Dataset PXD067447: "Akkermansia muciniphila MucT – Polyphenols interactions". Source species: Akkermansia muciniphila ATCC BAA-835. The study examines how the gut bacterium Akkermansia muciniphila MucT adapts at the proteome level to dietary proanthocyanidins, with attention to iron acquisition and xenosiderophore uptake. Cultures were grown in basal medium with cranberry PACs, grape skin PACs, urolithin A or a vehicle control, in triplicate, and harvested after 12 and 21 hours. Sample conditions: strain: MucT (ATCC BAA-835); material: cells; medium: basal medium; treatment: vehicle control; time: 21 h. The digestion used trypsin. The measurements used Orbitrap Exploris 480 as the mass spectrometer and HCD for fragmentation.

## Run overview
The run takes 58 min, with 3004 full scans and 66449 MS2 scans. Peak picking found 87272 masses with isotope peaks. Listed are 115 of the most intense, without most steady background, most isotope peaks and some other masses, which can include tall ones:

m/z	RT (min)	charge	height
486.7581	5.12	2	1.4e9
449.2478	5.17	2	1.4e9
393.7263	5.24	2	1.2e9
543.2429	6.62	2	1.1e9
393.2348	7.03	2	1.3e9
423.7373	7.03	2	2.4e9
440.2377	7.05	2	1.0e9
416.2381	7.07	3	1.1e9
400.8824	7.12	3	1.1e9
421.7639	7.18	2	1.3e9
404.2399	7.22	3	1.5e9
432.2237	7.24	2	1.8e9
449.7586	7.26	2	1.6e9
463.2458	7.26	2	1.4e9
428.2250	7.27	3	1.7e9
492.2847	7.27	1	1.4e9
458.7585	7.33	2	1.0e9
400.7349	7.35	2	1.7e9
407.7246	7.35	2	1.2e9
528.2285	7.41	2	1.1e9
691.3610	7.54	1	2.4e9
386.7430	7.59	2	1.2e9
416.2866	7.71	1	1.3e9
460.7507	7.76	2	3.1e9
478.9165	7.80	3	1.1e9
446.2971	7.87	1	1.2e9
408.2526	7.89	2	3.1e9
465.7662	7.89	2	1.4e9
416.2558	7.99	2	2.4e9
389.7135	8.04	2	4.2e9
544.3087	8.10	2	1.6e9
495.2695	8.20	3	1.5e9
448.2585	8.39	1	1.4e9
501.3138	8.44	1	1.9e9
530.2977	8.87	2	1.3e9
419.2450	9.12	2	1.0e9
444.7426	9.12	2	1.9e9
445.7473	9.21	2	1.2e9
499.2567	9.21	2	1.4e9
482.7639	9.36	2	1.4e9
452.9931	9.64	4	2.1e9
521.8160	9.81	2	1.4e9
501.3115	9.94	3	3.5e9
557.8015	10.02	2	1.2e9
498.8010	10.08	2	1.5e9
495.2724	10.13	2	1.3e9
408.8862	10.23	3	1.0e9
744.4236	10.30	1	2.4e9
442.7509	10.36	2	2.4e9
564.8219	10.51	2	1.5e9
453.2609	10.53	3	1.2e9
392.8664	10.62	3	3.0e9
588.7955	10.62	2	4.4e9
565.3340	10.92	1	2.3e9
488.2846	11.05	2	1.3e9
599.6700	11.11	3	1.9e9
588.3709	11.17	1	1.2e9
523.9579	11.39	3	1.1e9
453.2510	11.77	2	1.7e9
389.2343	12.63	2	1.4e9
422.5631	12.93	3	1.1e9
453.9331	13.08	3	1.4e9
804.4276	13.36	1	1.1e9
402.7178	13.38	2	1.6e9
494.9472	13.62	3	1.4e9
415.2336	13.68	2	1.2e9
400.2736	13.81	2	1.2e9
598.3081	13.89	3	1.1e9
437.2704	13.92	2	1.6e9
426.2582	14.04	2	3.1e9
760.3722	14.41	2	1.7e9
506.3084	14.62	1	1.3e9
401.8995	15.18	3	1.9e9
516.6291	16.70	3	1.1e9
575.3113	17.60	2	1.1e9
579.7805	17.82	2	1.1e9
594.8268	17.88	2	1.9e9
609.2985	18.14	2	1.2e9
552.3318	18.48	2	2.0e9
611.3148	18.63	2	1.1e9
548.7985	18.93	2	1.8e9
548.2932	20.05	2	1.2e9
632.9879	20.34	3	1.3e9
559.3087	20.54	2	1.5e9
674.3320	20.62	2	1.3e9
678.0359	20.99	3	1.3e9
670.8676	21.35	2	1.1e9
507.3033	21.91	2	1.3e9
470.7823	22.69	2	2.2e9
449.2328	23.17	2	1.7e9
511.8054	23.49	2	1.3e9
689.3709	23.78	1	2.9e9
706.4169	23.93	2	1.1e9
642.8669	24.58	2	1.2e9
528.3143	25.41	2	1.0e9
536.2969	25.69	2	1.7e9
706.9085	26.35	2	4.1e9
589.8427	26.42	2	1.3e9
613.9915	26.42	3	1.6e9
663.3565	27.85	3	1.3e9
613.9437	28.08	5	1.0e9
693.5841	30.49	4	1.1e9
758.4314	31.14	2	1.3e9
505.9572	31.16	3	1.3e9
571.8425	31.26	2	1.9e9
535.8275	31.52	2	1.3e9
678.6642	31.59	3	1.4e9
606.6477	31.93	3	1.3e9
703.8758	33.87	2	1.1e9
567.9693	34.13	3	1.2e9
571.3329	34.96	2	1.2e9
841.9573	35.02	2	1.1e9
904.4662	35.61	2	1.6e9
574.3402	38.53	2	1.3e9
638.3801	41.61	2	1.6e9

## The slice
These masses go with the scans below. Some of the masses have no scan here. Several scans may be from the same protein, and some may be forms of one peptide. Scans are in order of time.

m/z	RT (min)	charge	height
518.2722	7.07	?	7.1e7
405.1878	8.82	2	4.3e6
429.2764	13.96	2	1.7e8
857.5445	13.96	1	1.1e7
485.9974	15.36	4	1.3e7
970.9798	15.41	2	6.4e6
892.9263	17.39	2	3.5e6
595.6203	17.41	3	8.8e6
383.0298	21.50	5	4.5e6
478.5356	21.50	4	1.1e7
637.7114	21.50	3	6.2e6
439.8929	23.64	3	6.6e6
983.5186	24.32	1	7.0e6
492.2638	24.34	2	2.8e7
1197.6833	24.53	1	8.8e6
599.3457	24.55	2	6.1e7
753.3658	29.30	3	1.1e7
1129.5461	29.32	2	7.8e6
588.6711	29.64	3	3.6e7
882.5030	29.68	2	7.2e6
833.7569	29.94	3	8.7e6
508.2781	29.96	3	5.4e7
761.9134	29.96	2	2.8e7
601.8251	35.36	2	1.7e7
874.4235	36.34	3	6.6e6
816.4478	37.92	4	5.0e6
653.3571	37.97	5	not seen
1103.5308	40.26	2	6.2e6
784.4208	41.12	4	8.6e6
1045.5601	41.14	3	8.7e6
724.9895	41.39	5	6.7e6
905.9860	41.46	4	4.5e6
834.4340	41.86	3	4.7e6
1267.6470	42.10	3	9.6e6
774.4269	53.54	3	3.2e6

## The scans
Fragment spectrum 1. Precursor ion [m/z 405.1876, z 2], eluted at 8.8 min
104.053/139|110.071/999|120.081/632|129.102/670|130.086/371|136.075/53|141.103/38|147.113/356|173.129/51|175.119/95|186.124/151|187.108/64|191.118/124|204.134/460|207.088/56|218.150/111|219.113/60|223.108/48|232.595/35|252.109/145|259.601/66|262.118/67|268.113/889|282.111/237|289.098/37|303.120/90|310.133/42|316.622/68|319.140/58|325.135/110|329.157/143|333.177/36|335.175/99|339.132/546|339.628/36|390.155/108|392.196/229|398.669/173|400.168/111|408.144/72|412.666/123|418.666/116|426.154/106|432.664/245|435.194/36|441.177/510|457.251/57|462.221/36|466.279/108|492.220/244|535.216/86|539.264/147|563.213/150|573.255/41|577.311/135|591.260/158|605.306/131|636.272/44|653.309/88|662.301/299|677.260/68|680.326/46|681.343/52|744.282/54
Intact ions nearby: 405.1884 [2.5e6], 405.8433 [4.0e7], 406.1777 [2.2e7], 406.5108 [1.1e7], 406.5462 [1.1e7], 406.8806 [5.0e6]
Ions assigned: 147.113 [y_1+ +K], 218.150 [y_2+ +A], 333.177 [y_3+ +D], 462.221 [y_4+ +E], 591.260 [y_5+ +E], 662.301 [y_6+ +A], 219.113 [b_2+ +FA], 129.102 [y_1-H2O+], 130.086 [y_1-NH3+], 573.255 [y_5-H2O+], 191.118 [a_2+], 120.081 [imm(F)]
Peptide: FAEEDAK, almost certain
Protein: Redoxin domain protein (Amuc_0260, B2UMF4)

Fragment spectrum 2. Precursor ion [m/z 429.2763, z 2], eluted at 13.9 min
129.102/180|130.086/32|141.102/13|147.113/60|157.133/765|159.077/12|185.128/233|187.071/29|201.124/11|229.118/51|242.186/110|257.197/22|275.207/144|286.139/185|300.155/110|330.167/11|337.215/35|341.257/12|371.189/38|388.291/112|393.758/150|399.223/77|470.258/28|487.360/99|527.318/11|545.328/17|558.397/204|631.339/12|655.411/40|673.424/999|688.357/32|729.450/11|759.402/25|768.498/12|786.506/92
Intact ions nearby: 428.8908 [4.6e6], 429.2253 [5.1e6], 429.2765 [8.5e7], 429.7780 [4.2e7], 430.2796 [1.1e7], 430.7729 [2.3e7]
Ions assigned: 147.113 [y_1+ +K], 275.207 [y_2+ +K], 388.291 [y_3+ +L], 487.360 [y_4+ +V], 558.397 [y_5+ +A], 673.424 [y_6+ +D], 337.215 [y_6++], 786.506 [y_7+ +L], 393.758 [y_7++], 185.128 [b_2+ +AL], 300.155 [b_3+ +D], 371.189 [b_4+ +A], 470.258 [b_5+ +V], 129.102 [y_1-H2O+], 130.086 [y_1-NH3+], 257.197 [y_2-H2O+], 655.411 [y_6-H2O+], 768.498 [y_7-H2O+], 157.133 [a_2+], 159.077 [int(DA-CO)], 187.071 [int(DA)], 201.124 [int(LD-CO)], 229.118 [int(LD)], 242.186 [int(LK)], 286.139 [int(DAV)], 341.257 [int(VLK)], 399.223 [int(LDAV)]
Peptide: ALDAVLKK, almost certain
Protein: Redoxin domain protein (Amuc_0260, B2UMF4)

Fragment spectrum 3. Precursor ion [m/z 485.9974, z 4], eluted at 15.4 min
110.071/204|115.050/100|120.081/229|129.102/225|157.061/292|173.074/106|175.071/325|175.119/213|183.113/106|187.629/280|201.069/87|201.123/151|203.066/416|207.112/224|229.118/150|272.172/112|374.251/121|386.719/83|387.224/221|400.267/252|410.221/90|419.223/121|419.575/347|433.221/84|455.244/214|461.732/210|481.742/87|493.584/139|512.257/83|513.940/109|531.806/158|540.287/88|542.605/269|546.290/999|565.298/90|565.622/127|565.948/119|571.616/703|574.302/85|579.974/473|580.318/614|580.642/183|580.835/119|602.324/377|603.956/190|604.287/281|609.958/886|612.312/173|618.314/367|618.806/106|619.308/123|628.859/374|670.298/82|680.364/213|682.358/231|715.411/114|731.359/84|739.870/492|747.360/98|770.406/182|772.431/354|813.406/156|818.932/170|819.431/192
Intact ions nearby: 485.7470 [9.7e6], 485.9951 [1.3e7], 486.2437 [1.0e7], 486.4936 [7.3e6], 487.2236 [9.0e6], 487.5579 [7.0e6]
Ions assigned: 175.119 [y_1+ +R], 374.251 [y_3+ +AK], 187.629 [y_3++], 747.360 [y_6+ +EED], 682.358 [y_11++], 455.244 [y_11+++], 739.870 [y_12++ +D], 493.584 [y_12+++], 813.406 [y_13++ +F], 542.605 [y_13+++], 571.616 [y_14+++ +S], 609.958 [y_15+++ +D], 229.118 [b_2+ +LD], 731.359 [y_12-NH3++], 201.123 [a_2+], 120.081 [imm(F)]
Peptide: LDSFDKNRFAEEDAKR, highly likely
Protein: Redoxin domain protein (Amuc_0260, B2UMF4)
Probable co-eluting peptide: SDTPTIREMHGLSDKPR/4 at m/z 485.75, with 203.066 [b_2+], 272.172 [y_2+], 400.267 [y_3+], 602.324 [y_5+], 715.411 [y_6+], 772.431 [y_7+]

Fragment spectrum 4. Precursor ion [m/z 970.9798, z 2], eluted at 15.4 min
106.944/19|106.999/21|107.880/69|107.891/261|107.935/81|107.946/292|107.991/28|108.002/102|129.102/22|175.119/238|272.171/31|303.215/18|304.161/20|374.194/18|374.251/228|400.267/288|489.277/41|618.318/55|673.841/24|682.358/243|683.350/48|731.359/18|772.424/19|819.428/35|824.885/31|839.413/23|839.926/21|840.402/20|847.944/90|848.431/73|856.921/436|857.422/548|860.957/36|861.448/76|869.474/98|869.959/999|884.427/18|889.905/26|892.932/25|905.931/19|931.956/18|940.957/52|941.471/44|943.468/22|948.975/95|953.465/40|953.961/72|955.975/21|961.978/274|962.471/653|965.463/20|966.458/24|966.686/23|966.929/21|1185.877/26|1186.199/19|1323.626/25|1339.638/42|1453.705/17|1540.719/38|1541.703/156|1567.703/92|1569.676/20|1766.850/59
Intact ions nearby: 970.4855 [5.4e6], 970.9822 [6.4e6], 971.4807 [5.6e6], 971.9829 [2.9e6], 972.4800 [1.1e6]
Same neutral mass as scan 3, at another charge and at about the same time. Recurring here: scan 3's y_1+, y_3+ and y_11++.
Ions assigned: 175.119 [y_1+ +R], 303.215 [y_2+ +K], 374.251 [y_3+ +A], 489.277 [y_4+ +D], 618.318 [y_5+ +E], 965.463 [y_8+ +FAE], 682.358 [y_11++ +KNR], 856.921 [y_14++ +SFD], 1323.626 [b_11+], 1567.703 [b_13+ +ED], 1766.850 [b_15+ +AK], 673.841 [y_11-NH3++], 731.359 [y_12-NH3++], 905.931 [y_15-NH3++], 961.978 [parent-H2O++], 962.471 [parent-NH3++], 857.422 [y_14++ iso1]
Peptide: LDSFDKNRFAEEDAKR, almost certain
Protein: Redoxin domain protein (Amuc_0260, B2UMF4)

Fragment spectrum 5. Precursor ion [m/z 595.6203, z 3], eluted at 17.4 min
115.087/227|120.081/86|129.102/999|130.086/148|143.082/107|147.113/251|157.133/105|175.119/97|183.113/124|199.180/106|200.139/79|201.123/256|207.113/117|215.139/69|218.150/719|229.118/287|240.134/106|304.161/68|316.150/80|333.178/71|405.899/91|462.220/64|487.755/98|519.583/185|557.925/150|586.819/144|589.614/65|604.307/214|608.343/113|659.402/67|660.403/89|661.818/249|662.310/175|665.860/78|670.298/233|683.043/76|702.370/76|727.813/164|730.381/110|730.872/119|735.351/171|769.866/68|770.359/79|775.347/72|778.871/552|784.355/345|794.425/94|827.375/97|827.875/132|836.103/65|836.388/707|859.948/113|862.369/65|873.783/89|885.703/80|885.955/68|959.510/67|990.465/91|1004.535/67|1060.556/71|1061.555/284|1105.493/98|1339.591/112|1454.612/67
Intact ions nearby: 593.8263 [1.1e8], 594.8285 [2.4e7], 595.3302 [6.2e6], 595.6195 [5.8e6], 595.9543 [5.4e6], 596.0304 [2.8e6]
Against scan 4, this peptide measures about 156.11 Da lighter. Moved by the same mass, divided by the ion's charge: that scan's y_2+ to 147.113 (y_1+ here), y_3+ to 218.150 (y_2+ here), y_4+ to 333.178 (y_3+ here), y_5+ to 462.220 (y_4+ here), y_11++ to 604.307 (y_10++ here).
Ions assigned: 147.113 [y_1+ +K], 218.150 [y_2+ +A], 333.178 [y_3+ +D], 462.220 [y_4+ +E], 604.307 [y_10++], 661.818 [y_11++ +D], 735.351 [y_12++ +F], 778.871 [y_13++ +S], 519.583 [y_13+++], 836.388 [y_14++ +D], 557.925 [y_14+++], 229.118 [b_2+ +LD], 316.150 [b_3+ +S], 784.355 [b_13++], 129.102 [y_1-H2O+], 130.086 [y_1-NH3+], 200.139 [y_2-H2O+], 769.866 [y_13-H2O++], 770.359 [y_13-NH3++], 827.375 [y_14-H2O++], 827.875 [y_14-NH3++], 775.347 [b_13-H2O++], 201.123 [a_2+], 589.614 [parent-H2O+++], 120.081 [imm(F)]
Peptide: LDSFDKNRFAEEDAK, almost certain
Protein: Redoxin domain protein (Amuc_0260, B2UMF4)

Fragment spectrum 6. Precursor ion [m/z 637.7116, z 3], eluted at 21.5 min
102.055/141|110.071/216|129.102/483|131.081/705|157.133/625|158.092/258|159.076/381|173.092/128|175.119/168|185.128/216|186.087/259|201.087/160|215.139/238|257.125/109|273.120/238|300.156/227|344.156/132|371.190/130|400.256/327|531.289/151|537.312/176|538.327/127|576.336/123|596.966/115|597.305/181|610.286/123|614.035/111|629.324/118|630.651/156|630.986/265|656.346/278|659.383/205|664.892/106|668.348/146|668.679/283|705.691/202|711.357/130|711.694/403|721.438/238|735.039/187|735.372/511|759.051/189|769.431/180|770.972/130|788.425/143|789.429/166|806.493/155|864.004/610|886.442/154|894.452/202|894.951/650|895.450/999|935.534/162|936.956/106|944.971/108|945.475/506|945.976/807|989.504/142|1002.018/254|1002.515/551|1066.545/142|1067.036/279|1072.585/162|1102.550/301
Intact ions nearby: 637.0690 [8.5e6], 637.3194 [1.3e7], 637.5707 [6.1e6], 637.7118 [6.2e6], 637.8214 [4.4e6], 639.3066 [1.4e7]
Relative to scan 2, the neutral mass is about 1053.57 Da heavier. The peaks in common include scan 2's b_2+, b_3+ and b_4+. Shifted by that mass, divided by the ion's charge: that scan's y_6++ to 864.004 (y_16++ here).
Ions assigned: 400.256 [y_4+], 537.312 [y_5+ +H], 935.534 [y_9+], 1072.585 [y_10+ +H], 664.892 [y_12++ +KK], 721.438 [y_13++ +L], 770.972 [y_14++ +V], 806.493 [y_15++ +A], 864.004 [y_16++ +D], 576.336 [y_16+++], 614.035 [y_17+++ +L], 185.128 [b_2+ +AL], 300.156 [b_3+ +D], 371.190 [b_4+ +A], 129.102 [y_1-H2O+], 157.133 [a_2+], 110.071 [imm(H)]
Peptide: ALDAVLKKHGLLDHPGVK, almost certain
Protein: Redoxin domain protein (Amuc_0260, B2UMF4)
Probable co-eluting peptide: SANAAEITPSRSSNEELEKELNR/4 at m/z 637.07, with 159.076 [b_2+], 175.119 [y_1+], 273.120 [b_3+], 344.156 [b_4+], 531.289 [y_4+], 659.383 [y_5+], 788.425 [y_6+]

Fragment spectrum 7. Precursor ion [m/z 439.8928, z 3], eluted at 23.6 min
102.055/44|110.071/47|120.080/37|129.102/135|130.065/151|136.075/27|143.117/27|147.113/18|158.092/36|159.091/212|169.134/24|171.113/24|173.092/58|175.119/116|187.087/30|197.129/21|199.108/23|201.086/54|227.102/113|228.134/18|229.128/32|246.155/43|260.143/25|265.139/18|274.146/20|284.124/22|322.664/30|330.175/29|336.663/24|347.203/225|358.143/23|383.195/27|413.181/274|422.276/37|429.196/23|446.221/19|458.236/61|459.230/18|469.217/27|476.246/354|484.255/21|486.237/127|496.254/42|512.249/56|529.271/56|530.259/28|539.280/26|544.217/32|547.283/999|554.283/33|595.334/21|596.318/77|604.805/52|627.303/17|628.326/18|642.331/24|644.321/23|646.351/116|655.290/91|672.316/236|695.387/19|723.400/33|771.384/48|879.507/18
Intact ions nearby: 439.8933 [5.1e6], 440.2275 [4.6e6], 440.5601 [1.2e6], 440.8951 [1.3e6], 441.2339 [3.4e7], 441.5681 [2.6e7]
Ions assigned: 175.119 [y_1+ +R], 246.155 [y_2+ +A], 347.203 [y_3+ +T], 476.246 [y_4+ +E], 547.283 [y_5+ +A], 274.146 [y_5++], 646.351 [y_6+ +V], 260.143 [b_2+ +KM], 486.237 [b_4+ +PE], 672.316 [b_5+ +W], 336.663 [b_5++], 771.384 [b_6+ +V], 158.092 [y_1-NH3+], 229.128 [y_2-NH3+], 330.175 [y_3-NH3+], 458.236 [y_4-H2O+], 529.271 [y_5-H2O+], 530.259 [y_5-NH3+], 265.139 [y_5-H2O++], 655.290 [b_5-NH3+], 644.321 [a_5+], 143.117 [int(VA-CO)], 171.113 [int(VA)], 173.092 [int(TA)], 199.108 [int(PE-CO)], 201.086 [int(AE)], 227.102 [int(PE)], 358.143 [int(MPE)], 413.181 [int(PEW)], 512.249 [int(PEWV)], 102.055 [imm(E)], 159.091 [imm(W)]
Peptide: KMPEWVAETAR, almost certain
Protein: Redoxin domain protein (Amuc_0260, B2UMF4)

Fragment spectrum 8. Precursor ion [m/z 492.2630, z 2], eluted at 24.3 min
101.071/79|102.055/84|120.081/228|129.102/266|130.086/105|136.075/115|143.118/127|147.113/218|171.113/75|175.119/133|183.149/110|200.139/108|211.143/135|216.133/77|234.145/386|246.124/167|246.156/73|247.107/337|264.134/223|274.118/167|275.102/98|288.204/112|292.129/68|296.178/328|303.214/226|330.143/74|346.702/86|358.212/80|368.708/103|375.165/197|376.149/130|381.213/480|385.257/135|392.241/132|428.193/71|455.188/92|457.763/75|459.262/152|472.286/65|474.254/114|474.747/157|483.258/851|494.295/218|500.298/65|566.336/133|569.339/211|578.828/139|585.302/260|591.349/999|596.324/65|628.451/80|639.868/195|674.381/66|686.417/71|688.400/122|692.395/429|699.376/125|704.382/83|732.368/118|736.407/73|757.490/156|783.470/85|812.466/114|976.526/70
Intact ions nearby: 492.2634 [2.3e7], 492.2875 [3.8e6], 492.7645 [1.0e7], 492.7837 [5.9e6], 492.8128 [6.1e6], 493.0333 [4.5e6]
Ions assigned: 147.113 [y_1+ +K], 234.145 [y_2+ +S], 381.213 [y_3+ +F], 494.295 [y_4+ +L], 591.349 [y_5+ +P], 296.178 [y_5++], 692.395 [y_6+ +T], 346.702 [y_6++], 292.129 [b_2+ +QY], 129.102 [y_1-H2O+], 130.086 [y_1-NH3+], 216.133 [y_2-H2O+], 674.381 [y_6-H2O+], 274.118 [b_2-H2O+], 275.102 [b_2-NH3+], 375.165 [b_3-H2O+], 376.149 [b_3-NH3+], 585.302 [b_5-H2O+], 732.368 [b_6-H2O+], 101.071 [a_1+], 264.134 [a_2+], 483.258 [parent-H2O++], 183.149 [int(PL-CO)], 211.143 [int(PL)], 358.212 [int(PLF)], 459.262 [int(TPLF)], 120.081 [imm(F)], 136.075 [imm(Y)]
Peptide: QYTPLFSK, almost certain
Protein: Redoxin domain protein (Amuc_0260, B2UMF4)

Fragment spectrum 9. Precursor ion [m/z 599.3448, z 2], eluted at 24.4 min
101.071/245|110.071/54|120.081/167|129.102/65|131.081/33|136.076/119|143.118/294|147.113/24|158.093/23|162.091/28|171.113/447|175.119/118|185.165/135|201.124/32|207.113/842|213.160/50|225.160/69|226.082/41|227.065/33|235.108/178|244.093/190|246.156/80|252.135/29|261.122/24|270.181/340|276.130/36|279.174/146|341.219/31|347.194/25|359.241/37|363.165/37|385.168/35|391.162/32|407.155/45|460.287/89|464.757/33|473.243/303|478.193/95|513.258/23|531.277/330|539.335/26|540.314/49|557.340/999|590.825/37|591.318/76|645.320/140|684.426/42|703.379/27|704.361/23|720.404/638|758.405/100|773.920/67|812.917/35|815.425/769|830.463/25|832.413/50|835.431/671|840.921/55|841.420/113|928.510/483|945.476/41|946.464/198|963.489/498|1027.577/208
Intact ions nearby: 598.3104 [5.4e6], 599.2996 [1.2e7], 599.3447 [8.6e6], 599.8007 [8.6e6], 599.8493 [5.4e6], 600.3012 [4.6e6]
Ions assigned: 147.113 [y_1+ +K], 347.194 [y_3+ +AE], 531.277 [y_5+ +PS], 645.320 [y_6+ +N], 758.405 [y_7+ +L], 815.425 [y_8+ +G], 928.510 [y_9+ +L], 464.757 [y_9++], 1027.577 [y_10+ +V], 171.113 [b_2+ +AV], 270.181 [b_3+ +V], 129.102 [y_1-H2O+], 143.118 [a_2+], 385.168 [int(PSAE)]
Peptide: AVVLGLNPSAEK, almost certain
Protein: Redoxin domain protein (Amuc_0260, B2UMF4)
Probable co-eluting peptide: SFQDYPTIAR/2 at m/z 599.30, with 175.119 [y_1+], 235.108 [b_2+], 246.156 [y_2+], 359.241 [y_3+], 363.165 [b_3+], 460.287 [y_4+], 478.193 [b_4+], 557.340 [y_5+], 720.404 [y_6+], 835.431 [y_7+], 963.489 [y_8+]

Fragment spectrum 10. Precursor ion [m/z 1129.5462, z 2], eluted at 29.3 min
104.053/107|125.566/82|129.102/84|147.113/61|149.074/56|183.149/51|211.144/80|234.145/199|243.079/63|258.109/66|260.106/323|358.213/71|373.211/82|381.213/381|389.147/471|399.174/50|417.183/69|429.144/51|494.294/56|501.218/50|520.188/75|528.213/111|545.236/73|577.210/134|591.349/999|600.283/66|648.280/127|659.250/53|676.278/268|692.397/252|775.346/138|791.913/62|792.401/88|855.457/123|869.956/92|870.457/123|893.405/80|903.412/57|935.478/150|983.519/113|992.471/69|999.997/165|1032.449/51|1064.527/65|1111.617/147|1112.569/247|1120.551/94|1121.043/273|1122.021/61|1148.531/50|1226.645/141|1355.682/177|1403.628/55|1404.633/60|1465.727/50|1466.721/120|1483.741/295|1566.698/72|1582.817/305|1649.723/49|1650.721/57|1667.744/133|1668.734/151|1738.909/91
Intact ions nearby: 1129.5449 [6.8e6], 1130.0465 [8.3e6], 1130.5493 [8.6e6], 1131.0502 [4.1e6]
Relative to scan 8, this peptide measures about 1274.57 Da heavier. The peaks in common include that scan's y_1+, y_2+, y_3+, y_4+, y_5+ and y_6+. Moved by the same mass: scan 8's b_2+ to 1566.698 (b_13+ here).
Ions assigned: 147.113 [y_1+ +K], 234.145 [y_2+ +S], 381.213 [y_3+ +F], 494.294 [y_4+ +L], 591.349 [y_5+ +P], 692.397 [y_6+ +T], 855.457 [y_7+ +Y], 983.519 [y_8+ +Q], 1111.617 [y_9+ +K], 1226.645 [y_10+ +D], 1355.682 [y_11+ +E], 1483.741 [y_12+ +Q], 1582.817 [y_13+ +V], 791.913 [y_13++], 1738.909 [y_15+ +GV], 869.956 [y_15++], 935.478 [y_16++ +M], 999.997 [y_17++ +E], 260.106 [b_2+ +MQ], 389.147 [b_3+ +E], 520.188 [b_4+ +M], 577.210 [b_5+ +G], 676.278 [b_6+ +V], 775.346 [b_7+ +V], 903.412 [b_8+ +Q], 1032.449 [b_9+ +E], 1403.628 [b_12+ +DKQ], 1566.698 [b_13+ +Y], 1667.744 [b_14+ +T], 129.102 [y_1-H2O+], 1465.727 [y_12-H2O+], 1466.721 [y_12-NH3+], 243.079 [b_2-NH3+], 659.250 [b_6-NH3+], 1649.723 [b_14-H2O+], 1650.721 [b_14-NH3+], 648.280 [a_6+], 1120.551 [parent-H2O++], 1121.043 [parent-NH3++], 183.149 [int(PL-CO)], 211.144 [int(PL)], 258.109 [int(QE)], 358.213 [int(PLF)], 417.183 [int(EMGV)], 104.053 [imm(M)], 870.457 [y_15++ iso1], 1404.633 [b_12+ iso1], 1668.734 [b_14+ iso1]
Peptide: MQEMGVVQEDKQYTPLFSK, almost certain
Protein: Redoxin domain protein (Amuc_0260, B2UMF4)

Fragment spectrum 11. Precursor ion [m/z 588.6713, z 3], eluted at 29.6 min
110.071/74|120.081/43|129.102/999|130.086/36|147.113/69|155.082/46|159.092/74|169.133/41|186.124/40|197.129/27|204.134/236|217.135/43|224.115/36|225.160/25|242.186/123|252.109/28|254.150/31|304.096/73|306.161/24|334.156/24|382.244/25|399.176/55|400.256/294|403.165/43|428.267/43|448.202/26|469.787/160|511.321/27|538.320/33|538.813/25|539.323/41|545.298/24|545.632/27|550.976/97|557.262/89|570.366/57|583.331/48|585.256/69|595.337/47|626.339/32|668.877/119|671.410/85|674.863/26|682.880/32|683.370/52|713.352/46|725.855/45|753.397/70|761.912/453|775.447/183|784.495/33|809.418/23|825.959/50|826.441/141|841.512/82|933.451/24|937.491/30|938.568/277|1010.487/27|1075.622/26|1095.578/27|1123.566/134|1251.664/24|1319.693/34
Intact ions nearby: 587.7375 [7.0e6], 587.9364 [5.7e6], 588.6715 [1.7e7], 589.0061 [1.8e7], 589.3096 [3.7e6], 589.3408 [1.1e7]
Ions assigned: 147.113 [y_1+ +K], 204.134 [y_2+ +G], 400.256 [y_4+ +PV], 570.366 [y_6+ +GL], 671.410 [y_7+ +T], 784.495 [y_8+ +L], 841.512 [y_9+ +G], 938.568 [y_10+ +P], 469.787 [y_10++], 1075.622 [y_11+ +H], 538.320 [y_11++], 595.337 [y_12++ +N], 668.877 [y_13++ +F], 761.912 [y_14++ +W], 825.959 [y_15++ +K], 550.976 [y_15+++], 242.186 [b_2+ +LK], 428.267 [b_3+ +W], 826.441 [b_6+ +FNH], 1251.664 [b_11+], 626.339 [b_11++], 682.880 [b_12++ +L], 129.102 [y_1-H2O+], 130.086 [y_1-NH3+], 186.124 [y_2-H2O+], 382.244 [y_4-H2O+], 753.397 [y_14-NH3++], 225.160 [b_2-NH3+], 809.418 [b_6-NH3+], 155.082 [int(PG)], 169.133 [int(PV-CO)], 197.129 [int(PV)], 224.115 [int(NH-CO)], 252.109 [int(NH)], 254.150 [int(PVG)], 306.161 [int(WF-CO)], 334.156 [int(WF)], 399.176 [int(FNH)], 539.323 [int(PGLTGL)], 585.256 [int(WFNH)], 110.071 [imm(H)], 120.081 [imm(F)], 159.092 [imm(W)]
Peptide: LKWFNHPGLTGLPVGK, almost certain
Protein: Redoxin domain protein (Amuc_0260, B2UMF4)

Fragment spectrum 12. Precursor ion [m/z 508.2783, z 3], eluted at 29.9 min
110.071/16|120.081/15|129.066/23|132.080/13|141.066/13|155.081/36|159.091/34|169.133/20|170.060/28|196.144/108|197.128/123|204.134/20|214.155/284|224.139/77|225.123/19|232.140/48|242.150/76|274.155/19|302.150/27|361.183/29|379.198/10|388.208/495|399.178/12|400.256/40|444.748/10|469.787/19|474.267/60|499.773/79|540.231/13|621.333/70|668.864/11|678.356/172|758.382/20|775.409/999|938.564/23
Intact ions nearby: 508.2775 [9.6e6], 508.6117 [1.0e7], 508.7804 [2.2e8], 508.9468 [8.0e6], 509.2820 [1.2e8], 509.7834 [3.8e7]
Against scan 11, this peptide measures about 241.18 Da lighter. Recurring here: that scan's y_2+, y_4+, y_10+, y_10++ and y_13++.
Ions assigned: 204.134 [y_2+ +GK], 400.256 [y_4+ +PV], 938.564 [y_10+], 469.787 [y_10++], 668.864 [y_13++ +FNH], 110.071 [imm(H)], 120.081 [imm(F)], 159.091 [imm(W)]
Peptide: WFNHPGLTGLPVGK, highly likely
Protein: Redoxin domain protein (Amuc_0260, B2UMF4)
Probable co-eluting peptide: QLPGFLEGR/2 at m/z 508.78, with 232.140 [y_2+], 242.150 [b_2+], 361.183 [y_3+], 474.267 [y_4+], 621.333 [y_5+], 678.356 [y_6+], 775.409 [y_7+]

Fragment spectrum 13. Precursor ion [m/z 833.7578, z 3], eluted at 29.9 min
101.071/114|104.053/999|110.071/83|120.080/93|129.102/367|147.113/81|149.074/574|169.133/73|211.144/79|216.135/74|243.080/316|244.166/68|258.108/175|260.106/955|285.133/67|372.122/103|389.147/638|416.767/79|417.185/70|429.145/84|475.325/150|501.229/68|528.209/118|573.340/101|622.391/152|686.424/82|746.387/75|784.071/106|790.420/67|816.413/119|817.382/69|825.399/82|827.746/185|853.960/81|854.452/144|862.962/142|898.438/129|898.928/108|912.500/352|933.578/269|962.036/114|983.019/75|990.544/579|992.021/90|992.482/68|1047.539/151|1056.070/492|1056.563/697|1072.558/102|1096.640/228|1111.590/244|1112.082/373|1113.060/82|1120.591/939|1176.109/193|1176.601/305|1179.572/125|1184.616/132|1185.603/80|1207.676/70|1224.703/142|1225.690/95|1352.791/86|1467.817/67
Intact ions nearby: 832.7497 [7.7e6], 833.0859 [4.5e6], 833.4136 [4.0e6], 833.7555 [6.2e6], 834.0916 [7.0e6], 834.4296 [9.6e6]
Compared with scan 10, the neutral mass is about 241.17 Da heavier. Shared peaks include scan 10's b_2+, b_3+ and y_1+. Moved by the same mass: scan 10's y_2+ to 475.325 (y_4+ here), y_3+ to 622.391 (y_5+ here), y_6+ to 933.578 (y_8+ here), y_7+ to 1096.640 (y_9+ here), y_8+ to 1224.703 (y_10+ here).
Ions assigned: 147.113 [y_1+ +K], 475.325 [y_4+ +SKL], 622.391 [y_5+ +F], 416.767 [y_7++ +PL], 933.578 [y_8+ +T], 1096.640 [y_9+ +Y], 1224.703 [y_10+ +Q], 1352.791 [y_11+ +K], 1467.817 [y_12+ +D], 862.962 [y_14++ +QE], 912.500 [y_15++ +V], 962.036 [y_16++ +V], 990.544 [y_17++ +G], 1056.070 [y_18++ +M], 1120.591 [y_19++ +E], 1184.616 [y_20++ +Q], 260.106 [b_2+ +MQ], 389.147 [b_3+ +E], 129.102 [y_1-H2O+], 1207.676 [y_10-NH3+], 790.420 [y_13-NH3++], 853.960 [y_14-H2O++], 854.452 [y_14-NH3++], 1047.539 [y_18-NH3++], 1111.590 [y_19-H2O++], 1112.082 [y_19-NH3++], 1176.109 [y_20-NH3++], 243.080 [b_2-NH3+], 372.122 [b_3-NH3+], 827.746 [parent-H2O+++], 211.144 [int(PL)], 216.135 [int(SK)], 258.108 [int(QE)], 501.229 [int(QEDK)], 573.340 [int(PLFSK)], 686.424 [int(PLFSKL)], 101.071 [imm(Q)], 104.053 [imm(M)], 120.080 [imm(F)], 1056.563 [y_18++ iso1], 1176.601 [y_20-NH3++ iso1]
Peptide: MQEMGVVQEDKQYTPLFSKLK, almost certain
Protein: Redoxin domain protein (Amuc_0260, B2UMF4)

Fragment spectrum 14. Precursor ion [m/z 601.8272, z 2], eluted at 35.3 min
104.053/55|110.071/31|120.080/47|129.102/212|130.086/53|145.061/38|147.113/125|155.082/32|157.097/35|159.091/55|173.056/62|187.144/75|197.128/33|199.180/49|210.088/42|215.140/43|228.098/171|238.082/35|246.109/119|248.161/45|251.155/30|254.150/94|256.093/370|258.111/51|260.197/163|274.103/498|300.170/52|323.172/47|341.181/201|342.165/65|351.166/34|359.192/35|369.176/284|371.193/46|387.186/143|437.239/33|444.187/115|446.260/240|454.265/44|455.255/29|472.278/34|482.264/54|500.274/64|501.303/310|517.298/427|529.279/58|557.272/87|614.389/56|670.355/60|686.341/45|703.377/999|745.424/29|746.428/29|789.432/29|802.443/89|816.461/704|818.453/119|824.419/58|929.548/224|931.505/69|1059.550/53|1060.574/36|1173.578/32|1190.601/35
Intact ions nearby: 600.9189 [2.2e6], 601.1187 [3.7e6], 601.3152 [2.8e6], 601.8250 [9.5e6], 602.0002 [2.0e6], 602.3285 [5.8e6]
Ions assigned: 147.113 [y_1+ +K], 260.197 [y_2+ +I], 446.260 [y_4+ +GE], 517.298 [y_5+ +A], 703.377 [y_6+ +W], 816.461 [y_7+ +L], 929.548 [y_8+ +L], 173.056 [b_2+ +DG], 274.103 [b_3+ +T], 387.186 [b_4+ +L], 500.274 [b_5+ +L], 129.102 [y_1-H2O+], 130.086 [y_1-NH3+], 256.093 [b_3-H2O+], 369.176 [b_4-H2O+], 482.264 [b_5-H2O+], 145.061 [a_2+], 246.109 [a_3+], 359.192 [a_4+], 472.278 [a_5+], 187.144 [int(TL-CO)], 197.128 [int(TL-H2O)], 215.140 [int(TL)], 258.111 [int(AGE)], 300.170 [int(LW)], 371.193 [int(AGEI)], 444.187 [int(WAGE)], 159.091 [imm(W)]
Peptide: DGTLLWAGEIK, almost certain
Protein: Redoxin domain protein (Amuc_0260, B2UMF4)
Probable co-eluting peptide: ISFRELANAGMIPGVTK/3 at m/z 602.00, with 248.161 [y_2+], 501.303 [y_5+], 614.389 [y_6+], 745.424 [y_7+], 802.443 [y_8+], 931.505 [b_8+], 1059.550 [b_10+], 1190.601 [b_11+]

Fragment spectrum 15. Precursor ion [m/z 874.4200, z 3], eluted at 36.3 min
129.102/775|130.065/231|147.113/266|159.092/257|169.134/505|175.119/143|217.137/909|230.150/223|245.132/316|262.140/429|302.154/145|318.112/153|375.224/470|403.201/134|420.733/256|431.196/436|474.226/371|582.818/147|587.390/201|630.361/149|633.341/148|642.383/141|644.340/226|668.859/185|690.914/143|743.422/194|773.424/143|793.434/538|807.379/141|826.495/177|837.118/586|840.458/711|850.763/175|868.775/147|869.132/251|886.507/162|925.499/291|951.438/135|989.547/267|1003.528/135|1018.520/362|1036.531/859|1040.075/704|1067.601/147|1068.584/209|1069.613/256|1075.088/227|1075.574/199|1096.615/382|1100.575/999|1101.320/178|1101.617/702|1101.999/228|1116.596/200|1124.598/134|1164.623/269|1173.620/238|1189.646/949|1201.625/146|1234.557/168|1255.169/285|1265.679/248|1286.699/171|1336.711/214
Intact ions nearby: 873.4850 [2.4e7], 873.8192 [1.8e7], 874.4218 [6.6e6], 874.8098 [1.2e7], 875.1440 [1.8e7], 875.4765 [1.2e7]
Ions assigned: 175.119 [y_1+ +R], 474.226 [y_4+ +PSD], 644.340 [y_6+ +GI], 840.458 [y_8+ +PV], 420.733 [y_8++], 1003.528 [y_9+ +Y], 1100.575 [y_10+ +P], 1201.625 [y_11+ +T], 807.379 [b_6+], 951.438 [b_8+ +SG], 1234.557 [b_11+ +PEG], 159.092 [imm(W)]
Peptide: QMRDYLSGPEGWTPYPVGIPSDR, highly likely
Protein: Redoxin domain protein (Amuc_0260, B2UMF4)
Probable co-eluting peptide: IMGEITKITEGIATKGNYDLVLDK/3 at m/z 874.81, with 147.113 [y_1+], 245.132 [b_2+], 262.140 [y_2+], 302.154 [b_3+], 375.224 [y_3+], 431.196 [b_4+], 773.424 [b_7+], 886.507 [b_8+], 1036.531 [y_9+], 1116.596 [b_10+], 1164.623 [y_10+], 1173.620 [b_11+], 1265.679 [y_11+], 1286.699 [b_12+], 1336.711 [y_12+]

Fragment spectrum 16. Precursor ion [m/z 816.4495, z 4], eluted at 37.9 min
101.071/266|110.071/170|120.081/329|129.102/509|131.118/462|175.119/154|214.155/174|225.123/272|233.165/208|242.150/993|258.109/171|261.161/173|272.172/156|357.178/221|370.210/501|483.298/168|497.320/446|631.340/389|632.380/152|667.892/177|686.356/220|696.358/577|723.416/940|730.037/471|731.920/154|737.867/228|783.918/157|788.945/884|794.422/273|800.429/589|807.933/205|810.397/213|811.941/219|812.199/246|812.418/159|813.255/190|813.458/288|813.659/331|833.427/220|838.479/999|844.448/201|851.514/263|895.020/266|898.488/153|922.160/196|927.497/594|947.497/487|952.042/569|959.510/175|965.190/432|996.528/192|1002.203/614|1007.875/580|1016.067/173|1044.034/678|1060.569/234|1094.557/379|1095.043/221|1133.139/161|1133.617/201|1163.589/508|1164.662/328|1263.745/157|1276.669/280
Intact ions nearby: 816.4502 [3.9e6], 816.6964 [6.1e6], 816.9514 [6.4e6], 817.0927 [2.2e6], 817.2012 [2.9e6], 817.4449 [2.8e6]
Ions assigned: 497.320 [y_4+], 723.416 [y_6+ +PE], 851.514 [y_7+ +K], 1164.662 [y_10+ +AEI], 1263.745 [y_11+ +V], 632.380 [y_11++], 667.892 [y_12++ +A], 731.920 [y_13++ +Q], 788.945 [y_14++ +N], 838.479 [y_15++ +V], 895.020 [y_16++ +L], 952.042 [y_17++ +N], 1016.067 [y_18++ +Q], 898.488 [y_24+++], 927.497 [y_25+++ +S], 965.190 [y_26+++ +L], 1007.875 [y_27+++ +Q], 242.150 [b_2+ +LQ], 370.210 [b_3+ +Q], 483.298 [b_4+ +L], 737.867 [b_13++], 129.102 [y_1-H2O+], 225.123 [b_2-NH3+], 214.155 [a_2+], 811.941 [parent-H2O++++], 812.199 [parent-NH3++++], 101.071 [imm(Q)], 120.081 [imm(F)]
Peptide: LQQLSGNKESFQNLVNQAVAEIKPEPPRK, highly likely
Protein: Redoxin domain protein (Amuc_0260, B2UMF4)

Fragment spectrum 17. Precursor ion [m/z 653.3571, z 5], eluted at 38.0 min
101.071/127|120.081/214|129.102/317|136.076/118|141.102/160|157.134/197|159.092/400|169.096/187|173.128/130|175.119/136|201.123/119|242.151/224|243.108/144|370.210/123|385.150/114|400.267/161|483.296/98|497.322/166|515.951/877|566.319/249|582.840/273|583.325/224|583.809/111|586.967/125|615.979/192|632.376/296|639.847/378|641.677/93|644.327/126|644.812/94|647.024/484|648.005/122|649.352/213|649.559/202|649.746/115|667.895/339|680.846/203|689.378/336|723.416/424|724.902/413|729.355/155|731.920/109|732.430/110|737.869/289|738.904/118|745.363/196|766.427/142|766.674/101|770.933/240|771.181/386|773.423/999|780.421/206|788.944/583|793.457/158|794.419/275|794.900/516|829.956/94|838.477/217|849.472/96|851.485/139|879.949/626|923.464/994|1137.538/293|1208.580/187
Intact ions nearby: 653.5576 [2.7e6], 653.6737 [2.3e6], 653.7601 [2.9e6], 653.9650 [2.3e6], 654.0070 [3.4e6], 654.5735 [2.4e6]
The same neutral mass as scan 16, in a different charge state and at about the same time. Shared peaks include that scan's b_13++, y_4+, y_6+, y_11++, y_12++, y_13++, y_14++ and y_15++.
Ions assigned: 400.267 [y_3+ +PRK], 497.322 [y_4+ +P], 723.416 [y_6+ +PE], 582.840 [y_10++], 632.376 [y_11++ +V], 667.895 [y_12++ +A], 731.920 [y_13++ +Q], 788.944 [y_14++ +N], 838.477 [y_15++ +V], 242.151 [b_2+ +LQ], 370.210 [b_3+ +Q], 483.296 [b_4+ +L], 680.846 [b_12++], 737.869 [b_13++ +N], 794.419 [b_14++ +L], 129.102 [y_1-H2O+], 829.956 [y_15-NH3++], 851.485 [b_8-H2O+], 729.355 [b_13-NH3++], 101.071 [imm(Q)], 120.081 [imm(F)]
Peptide: LQQLSGNKESFQNLVNQAVAEIKPEPPRK, almost certain
Protein: Redoxin domain protein (Amuc_0260, B2UMF4)

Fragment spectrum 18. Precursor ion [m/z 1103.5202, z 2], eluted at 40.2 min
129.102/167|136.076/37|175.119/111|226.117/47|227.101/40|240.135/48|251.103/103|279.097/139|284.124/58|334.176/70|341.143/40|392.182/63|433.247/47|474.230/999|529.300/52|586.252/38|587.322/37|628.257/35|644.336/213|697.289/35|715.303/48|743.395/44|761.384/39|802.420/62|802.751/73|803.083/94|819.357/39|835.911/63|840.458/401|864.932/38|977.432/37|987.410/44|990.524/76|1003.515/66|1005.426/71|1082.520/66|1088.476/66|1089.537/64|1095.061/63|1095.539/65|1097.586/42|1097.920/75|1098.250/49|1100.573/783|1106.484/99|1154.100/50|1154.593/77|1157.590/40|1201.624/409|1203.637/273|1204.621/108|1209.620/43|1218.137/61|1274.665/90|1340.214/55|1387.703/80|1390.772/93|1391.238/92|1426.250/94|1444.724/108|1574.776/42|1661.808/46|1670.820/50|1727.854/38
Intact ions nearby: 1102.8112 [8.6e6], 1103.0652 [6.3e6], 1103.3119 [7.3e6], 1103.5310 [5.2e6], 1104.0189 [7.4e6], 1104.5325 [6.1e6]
Compared with scan 15, this peptide measures about 415.21 Da lighter. Shared peaks include that scan's y_1+, y_4+, y_6+, y_8+, y_9+, y_10+ and y_11+. Moved by the same mass: that scan's b_11+ to 819.357 (b_8+ here).
Ions assigned: 175.119 [y_1+ +R], 474.230 [y_4+ +PSD], 587.322 [y_5+ +I], 644.336 [y_6+ +G], 840.458 [y_8+ +PV], 1003.515 [y_9+ +Y], 1100.573 [y_10+ +P], 1201.624 [y_11+ +T], 1387.703 [y_12+ +W], 1444.724 [y_13+ +G], 1670.820 [y_15+ +PE], 835.911 [y_15++], 1727.854 [y_16+ +G], 279.097 [b_2+ +DY], 392.182 [b_3+ +L], 819.357 [b_8+], 1005.426 [b_9+ +W], 1106.484 [b_10+ +T], 987.410 [b_9-H2O+], 1088.476 [b_10-H2O+], 251.103 [a_2+], 977.432 [a_9+], 227.101 [int(PE)], 284.124 [int(GPE)], 341.143 [int(GPEG)], 136.076 [imm(Y)]
Peptide: DYLSGPEGWTPYPVGIPSDR, highly likely
Protein: Redoxin domain protein (Amuc_0260, B2UMF4)
Probable co-eluting peptide: SFVVISGANMDFTHLTQIAR/2 at m/z 1104.07, with 334.176 [b_3+], 433.247 [b_4+], 1574.776 [y_14+], 1661.808 [y_15+]

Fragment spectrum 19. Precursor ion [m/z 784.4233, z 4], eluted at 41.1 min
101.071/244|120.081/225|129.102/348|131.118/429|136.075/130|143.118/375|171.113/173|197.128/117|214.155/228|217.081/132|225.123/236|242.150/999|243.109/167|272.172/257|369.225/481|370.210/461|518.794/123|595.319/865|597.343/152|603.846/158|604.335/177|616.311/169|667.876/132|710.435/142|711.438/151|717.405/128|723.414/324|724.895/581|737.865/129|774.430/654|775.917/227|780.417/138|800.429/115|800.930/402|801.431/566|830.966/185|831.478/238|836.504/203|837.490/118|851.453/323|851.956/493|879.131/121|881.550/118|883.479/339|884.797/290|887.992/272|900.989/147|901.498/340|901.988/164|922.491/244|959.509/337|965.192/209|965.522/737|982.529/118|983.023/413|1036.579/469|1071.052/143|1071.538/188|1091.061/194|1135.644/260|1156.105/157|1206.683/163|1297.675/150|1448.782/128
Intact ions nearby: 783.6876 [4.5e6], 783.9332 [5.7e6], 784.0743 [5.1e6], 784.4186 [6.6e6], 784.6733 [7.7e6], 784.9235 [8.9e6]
Compared with scan 17, the neutral mass is about 128.09 Da lighter. Shared peaks include that scan's b_2+, b_3+ and b_13++. Shifted by that mass, divided by the ion's charge: scan 17's y_6+ to 595.319 (y_5+ here), y_10++ to 518.794 (y_9++ here), y_12++ to 603.846 (y_11++ here), y_13++ to 667.876 (y_12++ here), y_14++ to 724.895 (y_13++ here).
Ions assigned: 272.172 [y_2+ +PR], 369.225 [y_3+ +P], 595.319 [y_5+ +PE], 723.414 [y_6+ +K], 836.504 [y_7+ +I], 1036.579 [y_9+ +AE], 518.794 [y_9++], 1135.644 [y_10+ +V], 1206.683 [y_11+ +A], 603.846 [y_11++], 667.876 [y_12++ +Q], 1448.782 [y_13+ +N], 724.895 [y_13++], 774.430 [y_14++ +V], 830.966 [y_15++ +L], 887.992 [y_16++ +N], 884.797 [y_24+++], 922.491 [y_25+++ +L], 242.150 [b_2+ +LQ], 370.210 [b_3+ +Q], 737.865 [b_13++], 225.123 [b_2-NH3+], 214.155 [a_2+], 143.118 [int(AV-CO)], 171.113 [int(AV)], 217.081 [int(ES)], 243.109 [int(QN)], 101.071 [imm(Q)], 120.081 [imm(F)]
Peptide: LQQLSGNKESFQNLVNQAVAEIKPEPPR, almost certain
Protein: Redoxin domain protein (Amuc_0260, B2UMF4)

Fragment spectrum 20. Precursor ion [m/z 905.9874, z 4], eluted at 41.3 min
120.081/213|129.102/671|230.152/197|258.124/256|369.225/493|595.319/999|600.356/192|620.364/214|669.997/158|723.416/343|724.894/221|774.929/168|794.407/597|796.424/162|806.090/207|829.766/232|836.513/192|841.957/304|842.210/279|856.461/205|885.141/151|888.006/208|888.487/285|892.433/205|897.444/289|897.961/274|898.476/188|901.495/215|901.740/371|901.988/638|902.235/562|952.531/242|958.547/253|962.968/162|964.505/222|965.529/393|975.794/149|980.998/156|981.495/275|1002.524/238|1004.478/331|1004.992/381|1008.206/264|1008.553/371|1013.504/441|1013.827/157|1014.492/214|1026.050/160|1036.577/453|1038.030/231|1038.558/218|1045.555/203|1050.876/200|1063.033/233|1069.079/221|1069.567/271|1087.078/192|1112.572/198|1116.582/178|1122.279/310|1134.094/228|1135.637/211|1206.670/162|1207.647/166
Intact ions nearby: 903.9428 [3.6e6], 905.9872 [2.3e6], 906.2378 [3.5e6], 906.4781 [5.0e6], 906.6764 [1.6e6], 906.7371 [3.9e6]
Relative to scan 19, this peptide measures about 486.26 Da heavier. Shared peaks include scan 19's y_5+, y_6+, y_7+, y_9+, y_10+, y_11+, y_13++ and y_16++. Moved by the same mass, divided by the ion's charge: that scan's b_3+ to 856.461 (b_7+ here), b_13++ to 980.998 (b_17++ here).
Ions assigned: 369.225 [y_3+ +PPR], 595.319 [y_5+ +PE], 723.416 [y_6+ +K], 836.513 [y_7+ +I], 965.529 [y_8+ +E], 1036.577 [y_9+ +A], 1135.637 [y_10+ +V], 1206.670 [y_11+ +A], 724.894 [y_13++ +NQ], 888.006 [y_16++ +NLV], 1069.079 [y_19++ +SFQ], 1045.555 [y_28+++], 258.124 [b_2+ +AW], 600.356 [b_5+ +TKL], 856.461 [b_7+ +QQ], 980.998 [b_17++], 1087.078 [b_19++ +LV], 952.531 [b_8-NH3+], 1038.558 [b_9-H2O+], 901.495 [parent-H2O++++], 901.740 [parent-NH3++++], 1207.647 [parent+++], 120.081 [imm(F)], 901.988 [parent-NH3++++ iso1], 902.235 [parent-NH3++++ iso2], 981.495 [b_17++ iso1]
Peptide: AWTKLQQLSGNKESFQNLVNQAVAEIKPEPPR, almost certain
Protein: Redoxin domain protein (Amuc_0260, B2UMF4)

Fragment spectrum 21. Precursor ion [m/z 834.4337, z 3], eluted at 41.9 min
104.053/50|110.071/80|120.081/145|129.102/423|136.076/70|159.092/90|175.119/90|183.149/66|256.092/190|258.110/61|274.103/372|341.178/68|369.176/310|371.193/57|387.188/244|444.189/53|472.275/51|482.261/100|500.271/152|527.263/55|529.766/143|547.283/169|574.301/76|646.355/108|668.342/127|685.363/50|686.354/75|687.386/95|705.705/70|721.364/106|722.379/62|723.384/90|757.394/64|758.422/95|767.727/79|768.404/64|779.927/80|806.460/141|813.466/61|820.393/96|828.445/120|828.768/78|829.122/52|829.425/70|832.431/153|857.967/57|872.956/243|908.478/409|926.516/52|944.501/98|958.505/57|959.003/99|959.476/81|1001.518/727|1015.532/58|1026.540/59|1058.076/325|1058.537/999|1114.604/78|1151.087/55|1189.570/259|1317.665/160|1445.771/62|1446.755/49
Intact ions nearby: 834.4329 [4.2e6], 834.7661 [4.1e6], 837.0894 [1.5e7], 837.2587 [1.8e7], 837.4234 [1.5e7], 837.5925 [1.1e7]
Relative to scan 7, the neutral mass is about 1183.62 Da heavier. Recurring here: that scan's y_1+, y_5+ and y_6+.
Ions assigned: 175.119 [y_1+ +R], 547.283 [y_5+], 646.355 [y_6+ +V], 832.431 [y_7+ +W], 1058.537 [y_9+ +PE], 529.766 [y_9++], 1189.570 [y_10+ +M], 1317.665 [y_11+ +K], 1445.771 [y_12+ +K], 723.384 [y_12++], 779.927 [y_13++ +I], 872.956 [y_15++ +GE], 908.478 [y_16++ +A], 1001.518 [y_17++ +W], 1058.076 [y_18++ +L], 1114.604 [y_19++ +L], 274.103 [b_3+ +DGT], 387.188 [b_4+ +L], 500.271 [b_5+ +L], 686.354 [b_6+ +W], 757.394 [b_7+ +A], 722.379 [b_13++], 256.092 [b_3-H2O+], 369.176 [b_4-H2O+], 482.261 [b_5-H2O+], 668.342 [b_6-H2O+], 472.275 [a_5+], 828.445 [parent-H2O+++], 828.768 [parent-NH3+++], 258.110 [int(AGE)], 371.193 [int(AGEI)], 444.189 [int(WAGE)], 104.053 [imm(M)], 159.092 [imm(W)]
Peptide: DGTLLWAGEIKKMPEWVAETAR, almost certain
Protein: Redoxin domain protein (Amuc_0260, B2UMF4)

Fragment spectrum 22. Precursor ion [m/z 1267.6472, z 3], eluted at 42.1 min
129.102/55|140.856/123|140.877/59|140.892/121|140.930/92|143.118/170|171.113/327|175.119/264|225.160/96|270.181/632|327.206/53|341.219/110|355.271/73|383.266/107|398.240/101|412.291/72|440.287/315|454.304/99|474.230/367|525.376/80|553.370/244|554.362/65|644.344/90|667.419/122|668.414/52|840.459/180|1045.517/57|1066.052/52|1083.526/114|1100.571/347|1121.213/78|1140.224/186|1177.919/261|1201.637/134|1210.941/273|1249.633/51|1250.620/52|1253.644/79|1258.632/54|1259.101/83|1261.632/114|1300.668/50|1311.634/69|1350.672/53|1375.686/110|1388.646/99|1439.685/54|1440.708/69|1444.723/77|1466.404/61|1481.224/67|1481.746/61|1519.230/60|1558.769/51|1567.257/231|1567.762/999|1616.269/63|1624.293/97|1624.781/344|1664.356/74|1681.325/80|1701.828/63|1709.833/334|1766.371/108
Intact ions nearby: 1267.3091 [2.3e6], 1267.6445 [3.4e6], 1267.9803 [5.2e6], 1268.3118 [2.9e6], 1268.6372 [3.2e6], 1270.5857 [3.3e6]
Relative to scan 15, this peptide measures about 1179.68 Da heavier. Shared peaks include that scan's y_1+, y_4+, y_6+, y_8+, y_10+ and y_11+.
Ions assigned: 175.119 [y_1+ +R], 474.230 [y_4+ +PSD], 644.344 [y_6+ +GI], 840.459 [y_8+ +PV], 1100.571 [y_10+ +PY], 1201.637 [y_11+ +T], 1444.723 [y_13+ +GW], 1311.634 [y_23++], 1375.686 [y_24++ +K], 1519.230 [y_27++ +SAE], 1567.762 [y_28++ +P], 1624.781 [y_29++ +N], 1681.325 [y_30++ +L], 1709.833 [y_31++ +G], 1766.371 [y_32++ +L], 1177.919 [y_32+++], 1210.941 [y_33+++ +V], 171.113 [b_2+ +AV], 270.181 [b_3+ +V], 383.266 [b_4+ +L], 440.287 [b_5+ +G], 553.370 [b_6+ +L], 667.419 [b_7+ +N], 1066.052 [b_20++], 1300.668 [b_24++], 1481.224 [b_27++ +TPY], 1664.356 [b_31++], 1083.526 [y_10-NH3+], 1558.769 [y_28-H2O++], 1616.269 [y_29-NH3++], 143.118 [a_2+], 355.271 [a_4+], 412.291 [a_5+], 525.376 [a_6+], 1261.632 [parent-H2O+++], 398.240 [int(LGLN)]
Peptide: AVVLGLNPSAEKQ(+0.98)MRDYLSGPEGWTPYPVGIPSDR, highly likely
Protein: Redoxin domain protein (Amuc_0260, B2UMF4)

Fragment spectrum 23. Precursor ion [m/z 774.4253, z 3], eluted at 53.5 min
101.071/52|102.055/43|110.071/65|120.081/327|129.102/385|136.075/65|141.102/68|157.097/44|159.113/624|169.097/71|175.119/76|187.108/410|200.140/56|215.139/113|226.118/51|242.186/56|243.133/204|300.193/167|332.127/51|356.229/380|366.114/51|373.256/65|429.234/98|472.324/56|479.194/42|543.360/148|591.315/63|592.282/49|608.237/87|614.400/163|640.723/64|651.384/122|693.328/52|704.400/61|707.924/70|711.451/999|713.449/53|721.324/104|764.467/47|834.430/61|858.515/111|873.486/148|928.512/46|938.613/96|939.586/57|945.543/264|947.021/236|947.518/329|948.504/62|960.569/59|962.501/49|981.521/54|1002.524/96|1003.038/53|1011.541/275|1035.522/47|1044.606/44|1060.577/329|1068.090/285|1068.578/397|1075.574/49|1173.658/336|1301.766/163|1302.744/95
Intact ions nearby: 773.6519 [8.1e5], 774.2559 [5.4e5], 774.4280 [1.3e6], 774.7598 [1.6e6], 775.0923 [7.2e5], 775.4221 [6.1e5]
Ions assigned: 175.119 [y_1+ +R], 373.256 [y_3+ +VV], 472.324 [y_4+ +V], 543.360 [y_5+ +A], 614.400 [y_6+ +A], 711.451 [y_7+ +P], 356.229 [y_7++], 858.515 [y_8+ +F], 945.543 [y_9+ +S], 1060.577 [y_10+ +D], 1173.658 [y_11+ +L], 1301.766 [y_12+ +K], 651.384 [y_12++], 707.924 [y_13++ +L], 764.467 [y_14++ +L], 873.486 [y_16++ +CD], 947.021 [y_17++ +F], 1011.541 [y_18++ +E], 1068.090 [y_19++ +I], 187.108 [b_2+ +SV], 300.193 [b_3+ +I], 429.234 [b_4+ +E], 1002.524 [y_18-H2O++], 169.097 [b_2-H2O+], 159.113 [a_2+], 215.139 [int(IE-CO)], 242.186 [int(LK)], 243.133 [int(IE)], 332.127 [int(CDL)], 366.114 [int(FCD)], 479.194 [int(FCDL)], 102.055 [imm(E)], 120.081 [imm(F)], 947.518 [y_17++ iso1]
Peptide: SVIEFCDLLKLDSFPAAVVVR, almost certain
Protein: Redoxin domain protein (Amuc_0260, B2UMF4)

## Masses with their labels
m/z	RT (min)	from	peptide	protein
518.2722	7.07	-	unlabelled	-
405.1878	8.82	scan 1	FAEEDAK	Redoxin domain protein (B2UMF4)
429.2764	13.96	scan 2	ALDAVLKK	Redoxin domain protein (B2UMF4)
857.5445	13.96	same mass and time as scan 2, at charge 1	ALDAVLKK	Redoxin domain protein (B2UMF4)
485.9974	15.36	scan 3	LDSFDKNRFAEEDAKR	Redoxin domain protein (B2UMF4)
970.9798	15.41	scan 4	LDSFDKNRFAEEDAKR	Redoxin domain protein (B2UMF4)
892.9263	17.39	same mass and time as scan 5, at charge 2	LDSFDKNRFAEEDAK	Redoxin domain protein (B2UMF4)
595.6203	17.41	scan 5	LDSFDKNRFAEEDAK	Redoxin domain protein (B2UMF4)
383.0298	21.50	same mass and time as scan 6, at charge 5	ALDAVLKKHGLLDHPGVK	Redoxin domain protein (B2UMF4)
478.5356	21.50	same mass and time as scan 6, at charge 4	ALDAVLKKHGLLDHPGVK	Redoxin domain protein (B2UMF4)
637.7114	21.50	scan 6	ALDAVLKKHGLLDHPGVK	Redoxin domain protein (B2UMF4)
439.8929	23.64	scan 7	KMPEWVAETAR	Redoxin domain protein (B2UMF4)
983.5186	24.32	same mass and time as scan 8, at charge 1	QYTPLFSK	Redoxin domain protein (B2UMF4)
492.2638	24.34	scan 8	QYTPLFSK	Redoxin domain protein (B2UMF4)
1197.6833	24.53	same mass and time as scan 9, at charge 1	AVVLGLNPSAEK	Redoxin domain protein (B2UMF4)
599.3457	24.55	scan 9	AVVLGLNPSAEK	Redoxin domain protein (B2UMF4)
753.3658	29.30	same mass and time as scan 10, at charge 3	MQEMGVVQEDKQYTPLFSK	Redoxin domain protein (B2UMF4)
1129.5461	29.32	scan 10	MQEMGVVQEDKQYTPLFSK	Redoxin domain protein (B2UMF4)
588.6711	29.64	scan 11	LKWFNHPGLTGLPVGK	Redoxin domain protein (B2UMF4)
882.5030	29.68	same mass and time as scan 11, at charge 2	LKWFNHPGLTGLPVGK	Redoxin domain protein (B2UMF4)
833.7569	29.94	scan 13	MQEMGVVQEDKQYTPLFSKLK	Redoxin domain protein (B2UMF4)
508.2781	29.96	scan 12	WFNHPGLTGLPVGK	Redoxin domain protein (B2UMF4)
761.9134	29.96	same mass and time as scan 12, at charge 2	WFNHPGLTGLPVGK	Redoxin domain protein (B2UMF4)
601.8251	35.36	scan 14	DGTLLWAGEIK	Redoxin domain protein (B2UMF4)
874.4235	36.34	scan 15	QMRDYLSGPEGWTPYPVGIPSDR	Redoxin domain protein (B2UMF4)
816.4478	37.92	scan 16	LQQLSGNKESFQNLVNQAVAEIKPEPPRK	Redoxin domain protein (B2UMF4)
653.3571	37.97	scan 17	LQQLSGNKESFQNLVNQAVAEIKPEPPRK	Redoxin domain protein (B2UMF4)
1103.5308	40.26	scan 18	DYLSGPEGWTPYPVGIPSDR	Redoxin domain protein (B2UMF4)
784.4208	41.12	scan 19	LQQLSGNKESFQNLVNQAVAEIKPEPPR	Redoxin domain protein (B2UMF4)
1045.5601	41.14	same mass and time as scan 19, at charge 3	LQQLSGNKESFQNLVNQAVAEIKPEPPR	Redoxin domain protein (B2UMF4)
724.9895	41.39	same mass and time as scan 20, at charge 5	AWTKLQQLSGNKESFQNLVNQAVAEIKPEPPR	Redoxin domain protein (B2UMF4)
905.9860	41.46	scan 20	AWTKLQQLSGNKESFQNLVNQAVAEIKPEPPR	Redoxin domain protein (B2UMF4)
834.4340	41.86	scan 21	DGTLLWAGEIKKMPEWVAETAR	Redoxin domain protein (B2UMF4)
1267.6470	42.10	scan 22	AVVLGLNPSAEKQ(+0.98)MRDYLSGPEGWTPYPVGIPSDR	Redoxin domain protein (B2UMF4)
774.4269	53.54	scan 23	SVIEFCDLLKLDSFPAAVVVR	Redoxin domain protein (B2UMF4)

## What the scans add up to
- Scans 1, 2, 3, 4, 5, 6, 7, 8, 9, 10, 11, 12, 13, 14, 15, 16, 17, 18, 19, 20, 21, 22 and 23: 21 peptides of Redoxin domain protein (Amuc_0260, B2UMF4). These scans cover residues 359-426 and 448-559 of its 730 residues.